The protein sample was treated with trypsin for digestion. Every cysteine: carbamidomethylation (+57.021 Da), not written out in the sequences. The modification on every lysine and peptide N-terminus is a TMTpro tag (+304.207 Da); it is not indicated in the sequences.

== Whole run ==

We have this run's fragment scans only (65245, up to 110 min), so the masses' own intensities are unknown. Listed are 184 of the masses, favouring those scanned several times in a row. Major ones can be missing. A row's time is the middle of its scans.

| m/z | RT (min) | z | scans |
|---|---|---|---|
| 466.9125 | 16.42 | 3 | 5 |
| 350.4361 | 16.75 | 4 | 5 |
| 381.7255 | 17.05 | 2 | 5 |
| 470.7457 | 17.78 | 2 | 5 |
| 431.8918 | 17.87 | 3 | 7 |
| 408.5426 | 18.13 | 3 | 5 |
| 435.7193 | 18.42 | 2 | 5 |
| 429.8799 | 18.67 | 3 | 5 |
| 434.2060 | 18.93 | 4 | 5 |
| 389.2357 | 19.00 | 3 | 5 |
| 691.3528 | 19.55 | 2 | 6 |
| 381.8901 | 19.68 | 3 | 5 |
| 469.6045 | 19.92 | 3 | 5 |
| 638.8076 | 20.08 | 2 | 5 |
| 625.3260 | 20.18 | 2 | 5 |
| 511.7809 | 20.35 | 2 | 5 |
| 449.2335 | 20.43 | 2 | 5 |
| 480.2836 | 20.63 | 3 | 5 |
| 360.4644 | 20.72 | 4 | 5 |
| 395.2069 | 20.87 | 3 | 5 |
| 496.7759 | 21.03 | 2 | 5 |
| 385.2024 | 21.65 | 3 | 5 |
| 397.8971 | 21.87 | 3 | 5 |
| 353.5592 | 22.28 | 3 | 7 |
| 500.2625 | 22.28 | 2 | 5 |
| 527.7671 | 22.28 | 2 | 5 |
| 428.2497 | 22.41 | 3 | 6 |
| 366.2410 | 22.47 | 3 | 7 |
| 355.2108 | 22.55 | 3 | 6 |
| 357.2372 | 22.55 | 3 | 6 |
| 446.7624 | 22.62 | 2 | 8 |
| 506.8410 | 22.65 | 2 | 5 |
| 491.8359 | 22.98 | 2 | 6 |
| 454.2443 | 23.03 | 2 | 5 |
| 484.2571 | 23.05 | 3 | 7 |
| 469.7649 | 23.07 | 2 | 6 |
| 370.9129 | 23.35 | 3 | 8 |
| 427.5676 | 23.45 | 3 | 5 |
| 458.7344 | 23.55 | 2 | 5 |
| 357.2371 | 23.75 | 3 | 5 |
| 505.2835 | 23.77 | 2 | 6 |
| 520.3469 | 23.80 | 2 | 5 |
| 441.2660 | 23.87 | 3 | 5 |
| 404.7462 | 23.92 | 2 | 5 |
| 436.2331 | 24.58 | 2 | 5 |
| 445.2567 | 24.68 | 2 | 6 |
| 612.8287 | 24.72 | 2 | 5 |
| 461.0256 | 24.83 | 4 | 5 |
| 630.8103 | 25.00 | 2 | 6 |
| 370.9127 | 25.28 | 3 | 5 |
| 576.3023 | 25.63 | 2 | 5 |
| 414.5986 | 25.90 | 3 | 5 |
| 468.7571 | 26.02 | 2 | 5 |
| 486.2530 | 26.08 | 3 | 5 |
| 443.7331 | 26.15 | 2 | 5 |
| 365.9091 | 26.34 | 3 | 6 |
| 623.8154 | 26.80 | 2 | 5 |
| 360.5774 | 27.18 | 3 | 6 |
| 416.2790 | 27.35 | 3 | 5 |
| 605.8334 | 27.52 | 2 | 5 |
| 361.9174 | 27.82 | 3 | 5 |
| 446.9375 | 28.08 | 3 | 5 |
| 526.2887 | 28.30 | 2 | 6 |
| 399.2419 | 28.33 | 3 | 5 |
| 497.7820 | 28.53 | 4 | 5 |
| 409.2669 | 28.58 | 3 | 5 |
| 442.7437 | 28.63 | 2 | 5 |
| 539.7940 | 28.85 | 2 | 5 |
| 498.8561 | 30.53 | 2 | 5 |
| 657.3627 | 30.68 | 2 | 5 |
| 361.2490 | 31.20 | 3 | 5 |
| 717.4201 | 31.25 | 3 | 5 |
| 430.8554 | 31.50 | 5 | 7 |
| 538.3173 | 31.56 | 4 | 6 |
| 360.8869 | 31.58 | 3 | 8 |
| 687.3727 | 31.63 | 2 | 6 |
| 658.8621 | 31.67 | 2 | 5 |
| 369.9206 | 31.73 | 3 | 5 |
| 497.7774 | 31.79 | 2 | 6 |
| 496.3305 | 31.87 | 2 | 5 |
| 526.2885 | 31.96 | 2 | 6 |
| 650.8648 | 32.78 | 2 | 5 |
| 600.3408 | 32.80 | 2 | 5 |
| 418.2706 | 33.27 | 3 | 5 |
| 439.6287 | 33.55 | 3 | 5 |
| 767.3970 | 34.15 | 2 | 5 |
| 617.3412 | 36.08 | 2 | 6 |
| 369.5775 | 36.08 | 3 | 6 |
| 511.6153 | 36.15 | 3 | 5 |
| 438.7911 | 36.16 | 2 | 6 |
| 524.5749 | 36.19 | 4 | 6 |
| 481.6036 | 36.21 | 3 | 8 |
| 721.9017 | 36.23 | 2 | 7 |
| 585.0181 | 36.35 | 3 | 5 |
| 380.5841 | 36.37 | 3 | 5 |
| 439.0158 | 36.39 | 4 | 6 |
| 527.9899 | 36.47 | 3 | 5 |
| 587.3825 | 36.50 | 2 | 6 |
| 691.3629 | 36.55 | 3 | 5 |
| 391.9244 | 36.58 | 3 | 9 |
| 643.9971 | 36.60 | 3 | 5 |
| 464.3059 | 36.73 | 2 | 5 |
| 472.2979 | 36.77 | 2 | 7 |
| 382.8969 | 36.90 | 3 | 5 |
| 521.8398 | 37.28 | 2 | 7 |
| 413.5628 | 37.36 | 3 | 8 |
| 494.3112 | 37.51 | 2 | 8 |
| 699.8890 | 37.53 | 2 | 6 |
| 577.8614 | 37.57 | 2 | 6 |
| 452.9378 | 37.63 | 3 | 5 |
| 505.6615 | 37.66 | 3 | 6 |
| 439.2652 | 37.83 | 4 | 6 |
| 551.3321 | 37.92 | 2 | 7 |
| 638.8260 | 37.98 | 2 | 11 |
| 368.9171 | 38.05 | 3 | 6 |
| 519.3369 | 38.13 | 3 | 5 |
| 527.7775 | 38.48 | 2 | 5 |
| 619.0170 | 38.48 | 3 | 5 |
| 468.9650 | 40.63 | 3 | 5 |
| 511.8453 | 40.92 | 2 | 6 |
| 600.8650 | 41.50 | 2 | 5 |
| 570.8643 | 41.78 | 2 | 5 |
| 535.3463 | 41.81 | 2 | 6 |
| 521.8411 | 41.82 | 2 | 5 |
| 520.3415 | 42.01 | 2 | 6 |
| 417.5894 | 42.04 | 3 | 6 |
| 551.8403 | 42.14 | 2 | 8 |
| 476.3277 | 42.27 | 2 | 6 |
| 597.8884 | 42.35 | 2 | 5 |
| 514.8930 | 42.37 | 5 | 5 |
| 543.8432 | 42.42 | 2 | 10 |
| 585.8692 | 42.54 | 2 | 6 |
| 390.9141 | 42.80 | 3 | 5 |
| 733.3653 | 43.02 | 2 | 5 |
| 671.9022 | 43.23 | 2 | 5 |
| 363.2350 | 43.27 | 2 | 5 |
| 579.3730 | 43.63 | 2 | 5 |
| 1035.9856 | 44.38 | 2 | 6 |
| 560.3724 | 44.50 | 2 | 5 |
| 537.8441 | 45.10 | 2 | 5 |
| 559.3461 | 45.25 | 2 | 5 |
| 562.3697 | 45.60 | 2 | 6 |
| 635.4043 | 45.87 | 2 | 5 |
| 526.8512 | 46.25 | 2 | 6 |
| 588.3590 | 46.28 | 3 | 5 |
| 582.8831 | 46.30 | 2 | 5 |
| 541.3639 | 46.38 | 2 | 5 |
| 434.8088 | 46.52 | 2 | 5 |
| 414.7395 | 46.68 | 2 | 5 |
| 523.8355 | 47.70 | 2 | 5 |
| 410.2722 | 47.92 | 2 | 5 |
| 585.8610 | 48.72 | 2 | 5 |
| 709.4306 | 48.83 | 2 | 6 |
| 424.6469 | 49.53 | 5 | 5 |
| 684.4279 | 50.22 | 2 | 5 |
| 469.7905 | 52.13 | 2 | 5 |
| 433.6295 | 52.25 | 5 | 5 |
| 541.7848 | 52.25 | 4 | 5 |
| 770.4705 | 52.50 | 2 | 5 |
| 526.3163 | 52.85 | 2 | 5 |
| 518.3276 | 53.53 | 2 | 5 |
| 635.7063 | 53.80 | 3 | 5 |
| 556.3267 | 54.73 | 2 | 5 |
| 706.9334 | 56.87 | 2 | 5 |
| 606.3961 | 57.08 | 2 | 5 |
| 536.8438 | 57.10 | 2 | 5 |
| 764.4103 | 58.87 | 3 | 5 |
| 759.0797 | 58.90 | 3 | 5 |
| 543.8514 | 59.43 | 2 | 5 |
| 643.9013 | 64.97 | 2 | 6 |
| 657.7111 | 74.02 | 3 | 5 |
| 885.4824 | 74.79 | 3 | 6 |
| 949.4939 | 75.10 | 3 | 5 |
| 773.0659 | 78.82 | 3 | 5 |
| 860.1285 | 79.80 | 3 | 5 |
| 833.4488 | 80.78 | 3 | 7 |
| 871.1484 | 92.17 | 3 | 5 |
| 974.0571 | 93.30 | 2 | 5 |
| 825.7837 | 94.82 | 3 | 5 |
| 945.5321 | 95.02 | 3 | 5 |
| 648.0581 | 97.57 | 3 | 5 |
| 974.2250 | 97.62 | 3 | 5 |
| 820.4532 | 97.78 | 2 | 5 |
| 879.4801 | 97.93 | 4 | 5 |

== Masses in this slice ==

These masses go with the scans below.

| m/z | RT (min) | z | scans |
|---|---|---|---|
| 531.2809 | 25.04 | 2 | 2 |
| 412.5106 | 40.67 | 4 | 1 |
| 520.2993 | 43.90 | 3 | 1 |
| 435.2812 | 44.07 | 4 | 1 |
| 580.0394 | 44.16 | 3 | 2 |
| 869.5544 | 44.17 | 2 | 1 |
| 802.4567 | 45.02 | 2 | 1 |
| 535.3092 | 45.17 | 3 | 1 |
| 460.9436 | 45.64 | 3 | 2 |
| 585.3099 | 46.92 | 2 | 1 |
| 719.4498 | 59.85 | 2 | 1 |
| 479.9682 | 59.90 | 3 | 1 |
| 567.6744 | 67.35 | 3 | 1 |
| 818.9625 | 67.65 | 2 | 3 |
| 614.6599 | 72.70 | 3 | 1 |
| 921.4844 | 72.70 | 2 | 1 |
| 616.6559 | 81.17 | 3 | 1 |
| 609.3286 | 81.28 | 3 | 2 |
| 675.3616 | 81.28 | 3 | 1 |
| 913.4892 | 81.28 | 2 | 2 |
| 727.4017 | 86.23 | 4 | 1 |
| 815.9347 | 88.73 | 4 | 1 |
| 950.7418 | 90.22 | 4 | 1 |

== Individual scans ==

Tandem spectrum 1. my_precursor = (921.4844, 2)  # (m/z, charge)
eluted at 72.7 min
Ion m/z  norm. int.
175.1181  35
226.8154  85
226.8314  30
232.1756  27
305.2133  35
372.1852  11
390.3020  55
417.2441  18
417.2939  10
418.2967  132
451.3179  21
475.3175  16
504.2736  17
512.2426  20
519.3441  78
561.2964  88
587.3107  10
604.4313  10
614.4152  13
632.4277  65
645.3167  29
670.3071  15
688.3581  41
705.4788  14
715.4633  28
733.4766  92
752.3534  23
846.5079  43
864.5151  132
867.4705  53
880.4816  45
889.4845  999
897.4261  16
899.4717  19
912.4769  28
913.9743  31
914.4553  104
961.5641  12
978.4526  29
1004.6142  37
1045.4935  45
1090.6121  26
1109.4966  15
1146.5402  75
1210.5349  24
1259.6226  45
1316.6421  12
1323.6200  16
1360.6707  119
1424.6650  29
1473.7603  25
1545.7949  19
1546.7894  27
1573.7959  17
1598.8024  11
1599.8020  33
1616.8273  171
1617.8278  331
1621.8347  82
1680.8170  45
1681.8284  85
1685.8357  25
What each peak is: 175.12 [y1] | 417.24 [y3] | 504.27 [y4] | 752.35 [y6] | 978.45 [y8] | 1109.50 [y9] | 1210.53 [y10] | 1323.62 [y11] | 1424.67 [y12] | 418.30 [b1] | 519.34 [b2] | 632.43 [b3] | 733.48 [b4] | 864.52 [b5] | 961.56 [b6] | 1090.61 [b7] | 587.31 [y5-CH4SO] | 688.36 [y6-CH4SO] | 914.46 [y8-CH4SO] | 1045.49 [y9-CH4SO] | 1146.54 [y10-CH4SO] | 1259.62 [y11-CH4SO] | 1360.67 [y12-CH4SO] | 614.42 [b3-H2O] | 715.46 [b4-H2O] | 846.51 [b5-H2O] | 390.30 [a1] | 604.43 [a3] | 705.48 [a4] | 889.48 [p-CH4SO++] | 912.48 [p-H2O++] | 305.21 [tag ion]
Peptide matches:
1. LTLTMPETM(ox)SIER - 99%

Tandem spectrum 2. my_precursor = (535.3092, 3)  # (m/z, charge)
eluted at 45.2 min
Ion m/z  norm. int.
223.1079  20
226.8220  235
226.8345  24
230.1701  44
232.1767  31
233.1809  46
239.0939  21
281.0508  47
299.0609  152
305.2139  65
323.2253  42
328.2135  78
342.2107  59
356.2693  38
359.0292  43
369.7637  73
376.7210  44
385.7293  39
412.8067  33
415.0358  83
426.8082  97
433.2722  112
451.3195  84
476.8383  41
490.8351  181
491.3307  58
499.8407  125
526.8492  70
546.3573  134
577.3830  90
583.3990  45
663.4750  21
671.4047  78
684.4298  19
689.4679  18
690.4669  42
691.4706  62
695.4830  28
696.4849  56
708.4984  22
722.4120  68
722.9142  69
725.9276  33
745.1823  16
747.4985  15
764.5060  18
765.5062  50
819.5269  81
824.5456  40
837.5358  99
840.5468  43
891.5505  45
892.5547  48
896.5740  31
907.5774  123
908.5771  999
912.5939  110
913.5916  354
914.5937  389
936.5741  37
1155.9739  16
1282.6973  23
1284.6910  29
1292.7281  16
What each peak is: 451.32 [y1] | 671.40 [y3] | 433.27 [b1] | 546.36 [b2] | 342.21 [b3++] | 385.73 [b4++] | 376.72 [b4-H2O++] | 305.21 [tag ion]
Peptide matches:
1. QLHSYGYK - 90%

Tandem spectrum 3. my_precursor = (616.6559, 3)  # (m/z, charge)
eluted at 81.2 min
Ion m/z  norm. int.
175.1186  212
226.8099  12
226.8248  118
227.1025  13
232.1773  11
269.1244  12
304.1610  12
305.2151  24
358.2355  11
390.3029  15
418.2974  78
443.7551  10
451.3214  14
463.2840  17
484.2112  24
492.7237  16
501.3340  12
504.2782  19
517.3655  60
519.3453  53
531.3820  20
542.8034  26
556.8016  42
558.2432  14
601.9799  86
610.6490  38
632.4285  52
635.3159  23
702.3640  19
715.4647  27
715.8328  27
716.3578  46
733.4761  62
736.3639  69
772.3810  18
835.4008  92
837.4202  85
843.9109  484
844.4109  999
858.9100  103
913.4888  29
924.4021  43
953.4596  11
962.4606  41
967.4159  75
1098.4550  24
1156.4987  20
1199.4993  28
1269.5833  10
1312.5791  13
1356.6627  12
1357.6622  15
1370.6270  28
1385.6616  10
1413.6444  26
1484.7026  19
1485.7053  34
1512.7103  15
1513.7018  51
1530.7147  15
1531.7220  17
Against scan 1, this peptide measures about 5.99 Da heavier. The peaks in common include that scan's b1, b2, b3, b4, y1 and y4.
What each peak is: 175.12 [y1] | 304.16 [y2] | 504.28 [y4] | 635.32 [y5] | 736.36 [y6] | 492.72 [y8++] | 558.24 [y9++] | 715.83 [y12++] | 418.30 [b1] | 519.35 [b2] | 632.43 [b3] | 733.48 [b4] | 967.42 [y8-NH3] | 484.21 [y8-NH3++] | 1098.46 [y9-NH3] | 1199.50 [y10-NH3] | 1312.58 [y11-NH3] | 1413.64 [y12-NH3] | 501.33 [b2-H2O] | 715.46 [b4-H2O] | 390.30 [a1] | 610.65 [p-H2O+++] | 305.22 [tag ion]
Peptide matches:
1. LTLTMPETMSIER, carrying a sodium ion in place of a proton (+21.982 Da) at an undetermined site - 90%

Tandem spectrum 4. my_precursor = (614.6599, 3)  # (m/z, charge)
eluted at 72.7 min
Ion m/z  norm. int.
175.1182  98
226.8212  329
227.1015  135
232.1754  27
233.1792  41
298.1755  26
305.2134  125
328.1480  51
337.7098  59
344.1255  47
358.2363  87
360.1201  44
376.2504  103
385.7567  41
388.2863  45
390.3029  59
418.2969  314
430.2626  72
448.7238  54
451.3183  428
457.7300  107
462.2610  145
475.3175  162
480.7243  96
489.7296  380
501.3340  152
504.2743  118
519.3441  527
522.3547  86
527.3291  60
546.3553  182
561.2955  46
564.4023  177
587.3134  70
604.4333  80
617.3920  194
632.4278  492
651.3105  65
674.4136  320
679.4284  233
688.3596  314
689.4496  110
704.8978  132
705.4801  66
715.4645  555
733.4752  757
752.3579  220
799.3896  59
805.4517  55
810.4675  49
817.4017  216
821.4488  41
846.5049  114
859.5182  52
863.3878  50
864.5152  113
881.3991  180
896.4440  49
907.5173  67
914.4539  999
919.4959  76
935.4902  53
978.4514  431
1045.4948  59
The same neutral mass as scan 1, at another charge and at about the same time. Recurring here: scan 1's b2, b3, b4, b5, y1, y4, y6 and y8.
What each peak is: 175.12 [y1] | 504.27 [y4] | 651.31 [y5] | 752.36 [y6] | 881.40 [y7] | 978.45 [y8] | 489.73 [y8++] | 418.30 [b1] | 519.34 [b2] | 632.43 [b3] | 733.48 [b4] | 864.52 [b5] | 587.31 [y5-CH4SO] | 688.36 [y6-CH4SO] | 817.40 [y7-CH4SO] | 863.39 [y7-H2O] | 914.45 [y8-CH4SO] | 457.73 [y8-CH4SO++] | 480.72 [y8-H2O++] | 1045.49 [y9-CH4SO] | 501.33 [b2-H2O] | 715.46 [b4-H2O] | 846.50 [b5-H2O] | 390.30 [a1] | 604.43 [a3] | 705.48 [a4] | 227.10 [int PE] | 328.15 [int PET] | 305.21 [tag ion]
Peptide matches:
1. LTLTMPETM(ox)SIER - 99%
Probably mixed in: AVAAGM(ox)NPMDLK, charge 3, m/z 614.68; its peaks: 451.32 [y1] | 475.32 [b2] | 546.36 [b3] | 564.40 [y2] | 617.39 [b4] | 674.41 [b5] | 679.43 [y3] | 810.47 [y4] | 821.45 [b6] | 907.52 [y5] | 935.49 [b7]

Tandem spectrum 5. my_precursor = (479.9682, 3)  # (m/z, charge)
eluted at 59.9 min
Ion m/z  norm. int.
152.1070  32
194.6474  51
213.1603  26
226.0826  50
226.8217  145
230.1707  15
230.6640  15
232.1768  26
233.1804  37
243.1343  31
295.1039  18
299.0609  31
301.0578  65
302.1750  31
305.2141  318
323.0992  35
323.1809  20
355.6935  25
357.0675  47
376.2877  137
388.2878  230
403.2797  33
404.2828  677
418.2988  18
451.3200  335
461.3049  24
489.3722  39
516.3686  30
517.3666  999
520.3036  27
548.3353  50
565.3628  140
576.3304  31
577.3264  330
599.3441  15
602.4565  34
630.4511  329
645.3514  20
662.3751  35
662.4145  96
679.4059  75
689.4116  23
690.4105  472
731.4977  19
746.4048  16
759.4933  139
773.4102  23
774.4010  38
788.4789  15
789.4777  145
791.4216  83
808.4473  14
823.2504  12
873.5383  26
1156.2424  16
What each peak is: 451.32 [y1] | 565.36 [y2] | 679.41 [y3] | 808.45 [y4] | 404.28 [b1] | 517.37 [b2] | 630.45 [b3] | 759.49 [b4] | 873.54 [b5] | 548.34 [y2-NH3] | 662.38 [y3-NH3] | 791.42 [y4-NH3] | 376.29 [a1] | 489.37 [a2] | 602.46 [a3] | 731.50 [a4] | 243.13 [int LE] | 305.21 [tag ion]
Peptide matches:
1. VLLENNK - 99%

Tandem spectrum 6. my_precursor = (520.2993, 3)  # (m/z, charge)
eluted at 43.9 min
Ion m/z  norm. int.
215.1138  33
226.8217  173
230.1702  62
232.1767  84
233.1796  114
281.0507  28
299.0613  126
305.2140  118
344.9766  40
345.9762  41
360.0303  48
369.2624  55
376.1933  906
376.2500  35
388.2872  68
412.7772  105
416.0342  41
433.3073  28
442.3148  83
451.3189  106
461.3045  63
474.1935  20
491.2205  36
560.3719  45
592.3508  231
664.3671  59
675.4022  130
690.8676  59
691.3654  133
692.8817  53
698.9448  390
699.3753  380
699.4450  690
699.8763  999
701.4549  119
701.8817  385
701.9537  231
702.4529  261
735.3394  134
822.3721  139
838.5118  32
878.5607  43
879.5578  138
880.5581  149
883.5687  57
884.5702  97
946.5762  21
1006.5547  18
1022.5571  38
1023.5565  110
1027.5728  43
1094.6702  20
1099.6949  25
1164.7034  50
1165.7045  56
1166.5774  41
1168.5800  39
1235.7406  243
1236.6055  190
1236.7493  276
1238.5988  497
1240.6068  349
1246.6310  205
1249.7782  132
What each peak is: 376.19 [y4] | 491.22 [y5] | 735.34 [y7] | 822.37 [y8] | 369.26 [b1++] | 412.78 [b2++] | 461.30 [b3++] | 592.35 [b5++] | 692.88 [b8++] | 215.11 [y2-NH3] | 474.19 [y5-NH3] | 305.21 [tag ion]
Peptide matches:
1. KSPFDSGGR - 99%

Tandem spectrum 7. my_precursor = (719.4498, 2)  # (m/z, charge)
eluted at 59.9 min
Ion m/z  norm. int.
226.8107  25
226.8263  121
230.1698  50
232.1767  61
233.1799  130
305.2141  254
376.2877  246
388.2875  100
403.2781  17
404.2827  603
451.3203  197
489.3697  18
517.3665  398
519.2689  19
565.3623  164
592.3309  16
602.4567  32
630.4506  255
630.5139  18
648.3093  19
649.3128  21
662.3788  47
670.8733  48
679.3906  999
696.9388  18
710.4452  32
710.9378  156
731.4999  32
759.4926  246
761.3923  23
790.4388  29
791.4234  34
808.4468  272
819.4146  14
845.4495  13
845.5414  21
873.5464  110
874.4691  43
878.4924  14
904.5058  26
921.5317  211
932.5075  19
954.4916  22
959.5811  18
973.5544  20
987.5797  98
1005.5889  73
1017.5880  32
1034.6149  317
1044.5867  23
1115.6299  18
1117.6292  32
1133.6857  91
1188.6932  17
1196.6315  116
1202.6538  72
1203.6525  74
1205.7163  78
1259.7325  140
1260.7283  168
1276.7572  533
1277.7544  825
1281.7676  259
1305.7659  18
Same neutral mass as scan 5, at another charge and at about the same time. Shared peaks include that scan's b1, b2, b3, b4, y1, y2 and y4.
What each peak is: 451.32 [y1] | 565.36 [y2] | 808.45 [y4] | 921.53 [y5] | 1034.61 [y6] | 404.28 [b1] | 517.37 [b2] | 630.45 [b3] | 759.49 [b4] | 987.58 [b6] | 662.38 [y3-NH3] | 790.44 [y4-H2O] | 791.42 [y4-NH3] | 904.51 [y5-NH3] | 1017.59 [y6-NH3] | 376.29 [a1] | 489.37 [a2] | 602.46 [a3] | 731.50 [a4] | 959.58 [a6] | 710.45 [p-H2O++] | 710.94 [p-NH3++] | 305.21 [tag ion]
Peptide matches:
1. VLLENNK - 99%

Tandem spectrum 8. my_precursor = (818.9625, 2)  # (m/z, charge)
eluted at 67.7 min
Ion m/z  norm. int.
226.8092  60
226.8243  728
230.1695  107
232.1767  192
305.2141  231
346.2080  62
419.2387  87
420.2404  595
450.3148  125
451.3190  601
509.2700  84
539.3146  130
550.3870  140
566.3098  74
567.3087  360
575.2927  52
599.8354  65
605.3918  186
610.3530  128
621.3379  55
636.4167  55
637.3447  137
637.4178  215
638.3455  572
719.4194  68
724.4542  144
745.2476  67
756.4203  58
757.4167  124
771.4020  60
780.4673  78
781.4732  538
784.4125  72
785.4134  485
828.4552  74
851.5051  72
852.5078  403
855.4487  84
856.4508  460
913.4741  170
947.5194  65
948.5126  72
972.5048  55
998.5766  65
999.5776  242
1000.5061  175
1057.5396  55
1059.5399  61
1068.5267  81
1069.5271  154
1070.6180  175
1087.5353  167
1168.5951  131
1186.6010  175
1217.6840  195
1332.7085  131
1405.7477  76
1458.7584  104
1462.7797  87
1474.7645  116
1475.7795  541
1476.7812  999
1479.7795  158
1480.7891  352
What each peak is: 451.32 [y1] | 550.39 [y2] | 637.42 [y3] | 724.45 [y4] | 781.47 [y5] | 852.51 [y6] | 999.58 [y7] | 1070.62 [y8] | 1217.68 [y9] | 420.24 [b1] | 567.31 [b2] | 638.35 [b3] | 785.41 [b4] | 856.45 [b5] | 913.47 [b6] | 1000.51 [b7] | 1087.54 [b8] | 1186.60 [b9] | 1069.53 [b8-H2O] | 1168.60 [b9-H2O] | 539.31 [a2] | 610.35 [a3] | 757.42 [a4] | 828.46 [a5] | 972.50 [a7] | 1059.54 [a8] | 305.21 [tag ion]
Peptide matches:
1. DFAFAGSSVK - 99%

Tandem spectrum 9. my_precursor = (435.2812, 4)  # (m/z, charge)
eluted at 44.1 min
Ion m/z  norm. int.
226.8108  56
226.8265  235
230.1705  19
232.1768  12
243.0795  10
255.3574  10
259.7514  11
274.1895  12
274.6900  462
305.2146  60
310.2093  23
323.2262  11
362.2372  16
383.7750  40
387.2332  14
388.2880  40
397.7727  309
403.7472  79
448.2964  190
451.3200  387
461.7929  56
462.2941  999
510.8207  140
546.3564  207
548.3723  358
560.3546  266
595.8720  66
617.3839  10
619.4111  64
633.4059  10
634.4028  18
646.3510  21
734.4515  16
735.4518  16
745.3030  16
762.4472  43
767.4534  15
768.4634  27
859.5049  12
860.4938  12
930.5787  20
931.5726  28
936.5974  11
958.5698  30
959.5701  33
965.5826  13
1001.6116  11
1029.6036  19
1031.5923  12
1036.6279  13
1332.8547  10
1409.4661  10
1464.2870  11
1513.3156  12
What each peak is: 451.32 [y1] | 548.37 [y2] | 274.69 [y2++] | 619.41 [y3] | 310.21 [y3++] | 362.24 [b1] | 397.77 [b2++] | 462.29 [b3++] | 510.82 [b4++] | 560.35 [b5++] | 595.87 [b6++] | 305.21 [tag ion]
Peptide matches:
1. GKEPVAPK - 99%

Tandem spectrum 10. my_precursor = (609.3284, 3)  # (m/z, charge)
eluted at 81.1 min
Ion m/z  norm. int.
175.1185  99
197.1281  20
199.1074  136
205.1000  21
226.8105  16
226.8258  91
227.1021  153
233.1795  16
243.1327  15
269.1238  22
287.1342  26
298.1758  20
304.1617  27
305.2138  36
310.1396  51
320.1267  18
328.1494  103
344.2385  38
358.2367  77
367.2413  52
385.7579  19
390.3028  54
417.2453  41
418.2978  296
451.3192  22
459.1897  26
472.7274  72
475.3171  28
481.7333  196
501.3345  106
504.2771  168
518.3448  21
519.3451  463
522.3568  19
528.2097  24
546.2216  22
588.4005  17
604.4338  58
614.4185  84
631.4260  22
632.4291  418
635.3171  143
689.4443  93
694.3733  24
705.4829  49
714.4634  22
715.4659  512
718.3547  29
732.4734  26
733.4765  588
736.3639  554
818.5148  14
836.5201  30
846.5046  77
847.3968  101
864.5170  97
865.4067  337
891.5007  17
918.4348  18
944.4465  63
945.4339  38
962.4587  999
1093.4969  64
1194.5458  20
Compared with scan 1, the neutral mass is about 15.99 Da lighter. The peaks in common include scan 1's b1, b2, b3, b4, b5, y1, y3 and y4. Moved by the same mass: scan 1's y6 to 736.36, y8 to 962.46, y9 to 1093.50, y10 to 1194.55.
What each peak is: 175.12 [y1] | 304.16 [y2] | 417.25 [y3] | 504.28 [y4] | 635.32 [y5] | 736.36 [y6] | 865.41 [y7] | 962.46 [y8] | 481.73 [y8++] | 1093.50 [y9] | 1194.55 [y10] | 418.30 [b1] | 519.35 [b2] | 632.43 [b3] | 733.48 [b4] | 864.52 [b5] | 287.13 [y2-NH3] | 718.35 [y6-H2O] | 847.40 [y7-H2O] | 944.45 [y8-H2O] | 945.43 [y8-NH3] | 472.73 [y8-H2O++] | 501.33 [b2-H2O] | 614.42 [b3-H2O] | 715.47 [b4-H2O] | 846.50 [b5-H2O] | 390.30 [a1] | 604.43 [a3] | 705.48 [a4] | 836.52 [a5] | 199.11 [int PE-CO] | 227.10 [int PE] | 243.13 [int IE] | 310.14 [int PET-H2O] | 320.13 [int TMS] | 328.15 [int PET] | 459.19 [int TMPE] | 546.22 [int PETMS] | 305.21 [tag ion]
Peptide matches:
1. LTLTMPETMSIER - 99%

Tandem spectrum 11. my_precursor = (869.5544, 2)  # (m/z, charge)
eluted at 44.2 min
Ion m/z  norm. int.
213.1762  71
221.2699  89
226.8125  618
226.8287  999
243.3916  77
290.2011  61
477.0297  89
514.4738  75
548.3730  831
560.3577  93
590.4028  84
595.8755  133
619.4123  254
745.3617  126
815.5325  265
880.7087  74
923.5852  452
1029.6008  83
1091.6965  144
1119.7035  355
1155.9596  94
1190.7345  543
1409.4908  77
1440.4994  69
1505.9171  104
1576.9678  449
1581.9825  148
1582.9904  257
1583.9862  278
The same neutral mass as scan 9, in a different charge state and at about the same time. Shared peaks include scan 9's b5++, b6++, y2 and y3.
What each peak is: 548.37 [y2] | 619.41 [y3] | 815.53 [y5] | 923.59 [b3] | 1119.70 [b5] | 560.36 [b5++] | 1190.73 [b6] | 595.88 [b6++]
Peptide matches:
1. GKEPVAPK - 80%

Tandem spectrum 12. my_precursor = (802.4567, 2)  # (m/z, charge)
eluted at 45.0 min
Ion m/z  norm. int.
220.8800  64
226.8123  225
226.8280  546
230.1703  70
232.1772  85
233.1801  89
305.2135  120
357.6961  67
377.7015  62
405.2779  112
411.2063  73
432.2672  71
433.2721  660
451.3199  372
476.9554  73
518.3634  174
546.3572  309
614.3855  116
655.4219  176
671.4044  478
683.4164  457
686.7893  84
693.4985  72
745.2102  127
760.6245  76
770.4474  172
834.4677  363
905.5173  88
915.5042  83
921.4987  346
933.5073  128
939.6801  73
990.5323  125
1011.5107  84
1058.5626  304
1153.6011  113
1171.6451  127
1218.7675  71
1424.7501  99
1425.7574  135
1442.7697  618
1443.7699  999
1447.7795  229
Same neutral mass as scan 2, in a different charge state and at about the same time. Recurring here: scan 2's b1, b2, y1 and y3.
What each peak is: 451.32 [y1] | 614.39 [y2] | 671.40 [y3] | 834.47 [y4] | 921.50 [y5] | 1058.56 [y6] | 1171.65 [y7] | 433.27 [b1] | 546.36 [b2] | 683.42 [b3] | 770.45 [b4] | 933.51 [b5] | 990.53 [b6] | 1153.60 [b7] | 915.50 [b5-H2O] | 405.28 [a1] | 518.36 [a2] | 655.42 [a3] | 905.52 [a5] | 305.21 [tag ion]
Peptide matches:
1. QLHSYGYK - 99%

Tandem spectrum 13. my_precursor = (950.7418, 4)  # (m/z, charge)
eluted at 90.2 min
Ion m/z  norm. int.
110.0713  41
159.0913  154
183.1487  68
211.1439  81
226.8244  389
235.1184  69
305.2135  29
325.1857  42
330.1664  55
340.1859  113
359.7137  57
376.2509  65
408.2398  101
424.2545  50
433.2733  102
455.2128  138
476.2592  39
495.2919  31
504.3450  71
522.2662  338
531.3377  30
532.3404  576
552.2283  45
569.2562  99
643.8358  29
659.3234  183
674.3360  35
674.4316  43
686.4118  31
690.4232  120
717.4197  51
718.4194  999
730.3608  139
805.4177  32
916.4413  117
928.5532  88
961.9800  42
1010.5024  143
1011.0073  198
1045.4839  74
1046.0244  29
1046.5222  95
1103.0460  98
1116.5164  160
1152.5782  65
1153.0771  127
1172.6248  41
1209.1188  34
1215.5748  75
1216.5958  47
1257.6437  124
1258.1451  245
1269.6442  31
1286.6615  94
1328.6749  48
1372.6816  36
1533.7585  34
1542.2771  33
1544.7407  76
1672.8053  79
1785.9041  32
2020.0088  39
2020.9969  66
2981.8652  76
What each peak is: 522.27 [y4] | 659.32 [y5] | 330.17 [y5++] | 730.36 [y6] | 916.44 [y7] | 1045.48 [y8] | 1116.52 [y9] | 1215.57 [y10] | 1328.67 [y11] | 1544.74 [y13] | 1672.81 [y14] | 1785.90 [y15] | 961.98 [y16++] | 2020.01 [y17] | 1010.50 [y17++] | 1046.02 [y18++] | 1103.05 [y19++] | 1152.58 [y20++] | 1209.12 [y21++] | 1257.64 [y22++] | 376.25 [b1] | 433.27 [b2] | 532.34 [b3] | 718.42 [b4] | 928.55 [b6] | 1172.62 [b8] | 1286.66 [b9] | 1269.64 [b9-NH3] | 504.35 [a3] | 690.42 [a4] | 183.15 [int PL-CO] | 211.14 [int PL] | 235.12 [int PH] | 325.19 [int NPL] | 340.19 [int PLE] | 424.25 [int NPLV] | 455.21 [int PLED] | 476.26 [int PHIQ] | 495.29 [int PLVNA] | 569.26 [int PLEDN] | 110.07 [imm(H)] | 159.09 [imm(W)] | 305.21 [tag ion] | 1011.01 [y17++ isotope] | 1153.08 [y20++ isotope] | 1258.15 [y22++ isotope] | 2021.00 [y17 isotope]
Peptide matches:
1. AGVWPLEDNPLVNAPHIQSELVAEWAHPYSR - 99%

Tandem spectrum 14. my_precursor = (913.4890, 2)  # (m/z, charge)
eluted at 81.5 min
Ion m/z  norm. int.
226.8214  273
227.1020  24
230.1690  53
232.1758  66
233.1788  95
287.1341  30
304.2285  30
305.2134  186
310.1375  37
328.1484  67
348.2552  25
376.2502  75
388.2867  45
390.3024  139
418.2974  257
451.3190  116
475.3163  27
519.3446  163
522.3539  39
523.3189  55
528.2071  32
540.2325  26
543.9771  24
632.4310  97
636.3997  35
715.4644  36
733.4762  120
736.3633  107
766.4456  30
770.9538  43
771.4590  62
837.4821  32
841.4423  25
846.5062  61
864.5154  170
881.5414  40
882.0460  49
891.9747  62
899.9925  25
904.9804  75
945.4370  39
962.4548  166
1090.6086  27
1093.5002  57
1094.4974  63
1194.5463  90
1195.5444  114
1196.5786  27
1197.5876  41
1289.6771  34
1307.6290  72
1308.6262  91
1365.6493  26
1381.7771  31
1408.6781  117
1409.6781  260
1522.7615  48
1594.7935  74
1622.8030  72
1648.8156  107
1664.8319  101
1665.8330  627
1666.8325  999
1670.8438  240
Same neutral mass as scan 10, in a different charge state and at about the same time. Recurring here: that scan's b2, b3, b4, b5, y6, y8, y9 and y10.
What each peak is: 736.36 [y6] | 962.45 [y8] | 1093.50 [y9] | 1194.55 [y10] | 1307.63 [y11] | 1408.68 [y12] | 418.30 [b1] | 519.34 [b2] | 632.43 [b3] | 733.48 [b4] | 864.52 [b5] | 1090.61 [b7] | 287.13 [y2-NH3] | 945.44 [y8-NH3] | 715.46 [b4-H2O] | 846.51 [b5-H2O] | 390.30 [a1] | 904.98 [p-NH3++] | 310.14 [int PET-H2O] | 328.15 [int PET] | 305.21 [tag ion] | 1094.50 [y9 isotope] | 1195.54 [y10 isotope] | 1308.63 [y11 isotope]
Peptide matches:
1. LTLTMPETMSIER - 99%

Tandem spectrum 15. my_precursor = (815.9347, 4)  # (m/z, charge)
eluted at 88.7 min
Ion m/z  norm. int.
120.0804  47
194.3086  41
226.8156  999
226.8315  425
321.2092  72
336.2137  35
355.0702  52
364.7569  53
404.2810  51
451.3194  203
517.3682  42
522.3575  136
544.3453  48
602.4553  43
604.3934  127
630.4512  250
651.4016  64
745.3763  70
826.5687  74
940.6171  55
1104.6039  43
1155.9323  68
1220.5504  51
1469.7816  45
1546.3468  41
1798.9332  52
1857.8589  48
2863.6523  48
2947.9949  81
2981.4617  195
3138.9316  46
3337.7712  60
What each peak is: 451.32 [y1] | 522.36 [y2] | 651.40 [y3] | 404.28 [b1] | 517.37 [b2] | 630.45 [b3] | 826.57 [b5] | 940.62 [b6] | 602.46 [a3] | 120.08 [imm(F)]
Peptide matches:
1. VILPVNFTTTVDEEGNISNDFEAK - 90%

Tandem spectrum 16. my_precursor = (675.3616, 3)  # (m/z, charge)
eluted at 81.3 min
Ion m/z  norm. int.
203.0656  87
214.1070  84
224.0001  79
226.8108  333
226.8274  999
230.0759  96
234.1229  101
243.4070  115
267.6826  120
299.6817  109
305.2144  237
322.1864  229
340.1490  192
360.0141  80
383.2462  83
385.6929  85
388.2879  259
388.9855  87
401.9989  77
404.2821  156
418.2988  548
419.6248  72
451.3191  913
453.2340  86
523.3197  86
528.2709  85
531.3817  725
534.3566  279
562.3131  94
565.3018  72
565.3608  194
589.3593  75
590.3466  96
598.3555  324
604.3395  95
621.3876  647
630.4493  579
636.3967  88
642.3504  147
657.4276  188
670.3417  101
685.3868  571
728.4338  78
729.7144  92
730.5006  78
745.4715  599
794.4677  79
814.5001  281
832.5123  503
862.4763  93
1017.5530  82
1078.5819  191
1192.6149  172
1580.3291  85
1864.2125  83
What each peak is: 451.32 [y1] | 598.36 [y2] | 299.68 [y2++] | 685.39 [y3] | 418.30 [b1] | 531.38 [b2] | 630.45 [b3] | 745.47 [b4] | 832.51 [b5] | 1078.58 [b7] | 1192.61 [b8] | 534.36 [y2-CH4SO] | 267.68 [y2-CH4SO++] | 621.39 [y3-CH4SO] | 814.50 [b5-H2O] | 203.07 [int DS] | 230.08 [int DN] | 305.21 [tag ion]
Peptide matches:
1. ILVDSMDNFSM(ox)K - 99%

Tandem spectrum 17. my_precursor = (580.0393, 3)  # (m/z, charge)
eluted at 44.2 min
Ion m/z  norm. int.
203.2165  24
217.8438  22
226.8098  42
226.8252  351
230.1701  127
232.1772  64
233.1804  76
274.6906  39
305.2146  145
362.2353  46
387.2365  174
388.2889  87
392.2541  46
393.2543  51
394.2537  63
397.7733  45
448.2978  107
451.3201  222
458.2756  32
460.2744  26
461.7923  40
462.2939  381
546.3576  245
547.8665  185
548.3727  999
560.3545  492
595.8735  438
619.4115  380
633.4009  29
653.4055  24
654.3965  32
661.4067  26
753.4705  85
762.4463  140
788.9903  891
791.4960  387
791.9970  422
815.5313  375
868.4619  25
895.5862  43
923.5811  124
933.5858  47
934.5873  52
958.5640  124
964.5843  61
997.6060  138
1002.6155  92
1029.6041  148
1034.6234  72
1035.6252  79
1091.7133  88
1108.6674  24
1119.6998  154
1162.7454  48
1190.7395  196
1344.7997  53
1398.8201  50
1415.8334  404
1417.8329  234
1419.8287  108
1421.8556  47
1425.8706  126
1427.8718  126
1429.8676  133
The same neutral mass as scan 9, in a different charge state and at about the same time. Shared peaks include scan 9's b2++, b3++, b5++, b6++, y1, y2, y2++ and y3.
What each peak is: 451.32 [y1] | 548.37 [y2] | 274.69 [y2++] | 619.41 [y3] | 815.53 [y5] | 362.24 [b1] | 397.77 [b2++] | 923.58 [b3] | 462.29 [b3++] | 1119.70 [b5] | 560.35 [b5++] | 1190.74 [b6] | 595.87 [b6++] | 1002.62 [b4-H2O] | 895.59 [a3] | 1091.71 [a5] | 1162.75 [a6] | 305.21 [tag ion]
Peptide matches:
1. GKEPVAPK - 99%

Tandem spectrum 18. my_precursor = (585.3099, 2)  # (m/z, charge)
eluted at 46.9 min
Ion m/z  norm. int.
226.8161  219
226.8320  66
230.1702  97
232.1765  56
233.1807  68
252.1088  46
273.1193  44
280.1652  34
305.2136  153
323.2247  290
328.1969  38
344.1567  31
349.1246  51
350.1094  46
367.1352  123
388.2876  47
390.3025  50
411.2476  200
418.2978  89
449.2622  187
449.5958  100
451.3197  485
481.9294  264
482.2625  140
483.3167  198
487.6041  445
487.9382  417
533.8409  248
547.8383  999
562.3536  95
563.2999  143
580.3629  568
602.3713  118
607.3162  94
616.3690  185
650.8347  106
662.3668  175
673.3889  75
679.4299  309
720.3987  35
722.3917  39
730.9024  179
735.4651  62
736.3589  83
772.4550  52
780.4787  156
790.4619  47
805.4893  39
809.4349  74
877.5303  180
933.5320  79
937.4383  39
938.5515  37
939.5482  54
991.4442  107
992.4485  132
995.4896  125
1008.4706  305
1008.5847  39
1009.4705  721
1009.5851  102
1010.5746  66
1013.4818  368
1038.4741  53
What each peak is: 607.32 [y5] | 736.36 [y6] | 563.30 [b2] | 662.37 [b3] | 809.43 [b4] | 995.49 [b6] | 273.12 [y2-NH3] | 344.16 [y3-NH3] | 305.21 [tag ion]
Peptide matches:
1. EEVFADR - 90%

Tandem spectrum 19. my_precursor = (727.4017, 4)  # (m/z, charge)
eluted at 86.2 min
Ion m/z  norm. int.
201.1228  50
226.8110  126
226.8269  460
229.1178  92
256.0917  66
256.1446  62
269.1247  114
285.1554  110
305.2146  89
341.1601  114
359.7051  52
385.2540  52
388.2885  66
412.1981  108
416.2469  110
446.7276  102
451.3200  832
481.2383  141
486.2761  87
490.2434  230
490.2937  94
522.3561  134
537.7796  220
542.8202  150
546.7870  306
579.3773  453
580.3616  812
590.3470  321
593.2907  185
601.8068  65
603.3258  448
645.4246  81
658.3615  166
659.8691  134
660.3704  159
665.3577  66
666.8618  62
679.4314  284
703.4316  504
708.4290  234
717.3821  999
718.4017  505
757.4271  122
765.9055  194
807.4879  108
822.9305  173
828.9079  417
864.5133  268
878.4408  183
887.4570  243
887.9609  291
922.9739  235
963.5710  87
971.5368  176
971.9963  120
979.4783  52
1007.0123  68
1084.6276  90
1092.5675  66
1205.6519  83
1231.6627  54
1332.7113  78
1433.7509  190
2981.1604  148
What each peak is: 451.32 [y1] | 580.36 [y2] | 679.43 [y3] | 807.49 [y4] | 864.51 [y5] | 963.57 [y6] | 446.73 [b5++] | 979.48 [b6] | 490.24 [b6++] | 1092.57 [b7] | 546.79 [b7++] | 1205.65 [b8] | 603.33 [b8++] | 659.87 [b9++] | 1433.75 [b10] | 717.38 [b10++] | 765.91 [b11++] | 887.46 [b13++] | 922.97 [b14++] | 481.24 [b6-H2O++] | 537.78 [b7-H2O++] | 201.12 [int SL] | 229.12 [int ID] | 285.16 [int VGQ] | 341.16 [int PWG] | 412.20 [int PWGA] | 305.21 [tag ion] | 660.37 [b9++ isotope] | 887.96 [b13++ isotope]
Peptide matches:
1. ETYGHSLIIDPWGAVVGQVEK - 99%

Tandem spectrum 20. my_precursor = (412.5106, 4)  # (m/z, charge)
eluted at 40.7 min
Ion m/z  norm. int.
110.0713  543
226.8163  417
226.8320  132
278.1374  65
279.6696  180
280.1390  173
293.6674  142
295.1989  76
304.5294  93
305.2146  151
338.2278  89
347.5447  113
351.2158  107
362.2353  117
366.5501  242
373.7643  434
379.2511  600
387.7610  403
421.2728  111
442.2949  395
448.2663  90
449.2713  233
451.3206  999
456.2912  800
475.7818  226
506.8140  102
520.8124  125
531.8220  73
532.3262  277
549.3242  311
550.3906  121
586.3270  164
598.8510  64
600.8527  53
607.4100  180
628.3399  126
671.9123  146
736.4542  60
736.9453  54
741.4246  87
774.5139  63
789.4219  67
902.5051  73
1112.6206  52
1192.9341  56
What each peak is: 451.32 [y1] | 550.39 [y2] | 607.41 [y3] | 736.45 [y4] | 338.23 [b3++] | 774.51 [b4] | 387.76 [b4++] | 456.29 [b5++] | 304.53 [b5+++] | 520.81 [b6++] | 347.54 [b6+++] | 549.32 [b7++] | 366.55 [b7+++] | 598.85 [b8++] | 379.25 [b4-NH3++] | 110.07 [imm(H)] | 305.21 [tag ion]
Peptide matches:
1. RLTVHEGVK - 99%

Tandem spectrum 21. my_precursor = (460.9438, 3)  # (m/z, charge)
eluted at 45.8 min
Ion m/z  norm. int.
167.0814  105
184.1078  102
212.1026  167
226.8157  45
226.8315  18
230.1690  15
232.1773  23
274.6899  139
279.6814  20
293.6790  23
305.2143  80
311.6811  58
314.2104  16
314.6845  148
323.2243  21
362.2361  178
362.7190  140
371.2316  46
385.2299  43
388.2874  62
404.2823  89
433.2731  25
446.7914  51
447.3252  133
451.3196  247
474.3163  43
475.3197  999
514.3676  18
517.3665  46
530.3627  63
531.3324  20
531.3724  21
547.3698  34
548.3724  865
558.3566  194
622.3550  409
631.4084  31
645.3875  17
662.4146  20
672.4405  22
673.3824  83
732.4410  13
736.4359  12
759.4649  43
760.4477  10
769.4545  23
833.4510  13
What each peak is: 451.32 [y1] | 548.37 [y2] | 274.69 [y2++] | 662.41 [y3] | 759.46 [y4] | 362.24 [b1] | 475.32 [b2] | 622.36 [b3] | 833.45 [b5] | 530.36 [y2-H2O] | 645.39 [y3-NH3] | 558.36 [b3-CH4SO] | 769.45 [b5-CH4SO] | 447.33 [a2] | 184.11 [int PN-CO] | 212.10 [int PN] | 305.21 [tag ion]
Peptide matches:
1. GLM(ox)PNPK - 99%

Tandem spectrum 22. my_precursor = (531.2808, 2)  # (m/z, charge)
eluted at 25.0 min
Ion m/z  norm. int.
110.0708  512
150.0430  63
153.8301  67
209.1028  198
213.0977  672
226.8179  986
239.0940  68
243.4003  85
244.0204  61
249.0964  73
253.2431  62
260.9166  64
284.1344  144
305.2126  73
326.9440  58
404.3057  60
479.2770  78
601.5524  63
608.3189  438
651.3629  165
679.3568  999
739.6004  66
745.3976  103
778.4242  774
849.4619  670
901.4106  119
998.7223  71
What each peak is: 213.10 [y2] | 284.13 [y3] | 479.28 [b2] | 608.32 [b3] | 679.36 [b4] | 778.42 [b5] | 849.46 [b6] | 651.36 [a4] | 209.10 [int AH] | 110.07 [imm(H)] | 305.21 [tag ion]
Peptide matches:
1. SSEAVAHG - 98%

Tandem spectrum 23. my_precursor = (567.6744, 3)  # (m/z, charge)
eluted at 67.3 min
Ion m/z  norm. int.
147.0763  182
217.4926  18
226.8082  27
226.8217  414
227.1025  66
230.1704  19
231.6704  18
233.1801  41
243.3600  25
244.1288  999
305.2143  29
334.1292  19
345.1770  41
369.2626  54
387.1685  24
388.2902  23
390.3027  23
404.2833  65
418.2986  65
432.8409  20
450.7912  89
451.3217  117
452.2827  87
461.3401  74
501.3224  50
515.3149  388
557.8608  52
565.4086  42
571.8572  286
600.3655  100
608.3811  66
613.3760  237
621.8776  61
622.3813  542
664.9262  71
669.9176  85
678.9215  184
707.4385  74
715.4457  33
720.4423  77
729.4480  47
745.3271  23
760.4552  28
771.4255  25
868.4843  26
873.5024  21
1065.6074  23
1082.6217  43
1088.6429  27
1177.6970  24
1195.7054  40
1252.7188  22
What each peak is: 147.08 [y1] | 244.13 [y2] | 345.18 [y3] | 369.26 [b1++] | 450.79 [b2++] | 515.31 [b3++] | 571.86 [b4++] | 622.38 [b5++] | 678.92 [b6++] | 729.45 [b7++] | 227.10 [y2-NH3] | 613.38 [b5-H2O++] | 669.92 [b6-H2O++] | 720.44 [b7-H2O++] | 305.21 [tag ion]
Peptide matches:
1. KYELTLTPQ - 99%

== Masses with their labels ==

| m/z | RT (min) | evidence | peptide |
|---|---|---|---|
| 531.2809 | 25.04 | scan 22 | SSEAVAHG |
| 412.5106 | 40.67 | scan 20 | RLTVHEGVK |
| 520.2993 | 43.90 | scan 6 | KSPFDSGGR |
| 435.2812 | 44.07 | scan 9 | GKEPVAPK |
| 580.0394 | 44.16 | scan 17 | GKEPVAPK |
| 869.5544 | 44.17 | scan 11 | GKEPVAPK (uncertain) |
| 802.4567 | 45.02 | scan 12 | QLHSYGYK |
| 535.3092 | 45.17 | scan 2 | QLHSYGYK |
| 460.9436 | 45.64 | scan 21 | GLM(ox)PNPK |
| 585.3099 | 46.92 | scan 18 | EEVFADR |
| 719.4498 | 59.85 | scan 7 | VLLENNK |
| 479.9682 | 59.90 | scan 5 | VLLENNK |
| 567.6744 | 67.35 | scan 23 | KYELTLTPQ |
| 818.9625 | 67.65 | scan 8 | DFAFAGSSVK |
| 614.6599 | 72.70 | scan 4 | LTLTMPETM(ox)SIER |
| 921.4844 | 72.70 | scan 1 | LTLTMPETM(ox)SIER |
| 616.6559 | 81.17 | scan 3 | LTLTMPETMSIER plus a sodium ion in place of a proton (+21.982 Da), site not determined |
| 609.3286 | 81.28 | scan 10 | LTLTMPETMSIER |
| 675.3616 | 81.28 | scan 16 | ILVDSMDNFSM(ox)K |
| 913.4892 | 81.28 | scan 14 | LTLTMPETMSIER |
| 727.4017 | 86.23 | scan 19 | ETYGHSLIIDPWGAVVGQVEK |
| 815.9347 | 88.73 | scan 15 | VILPVNFTTTVDEEGNISNDFEAK |
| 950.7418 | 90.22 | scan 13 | AGVWPLEDNPLVNAPHIQSELVAEWAHPYSR |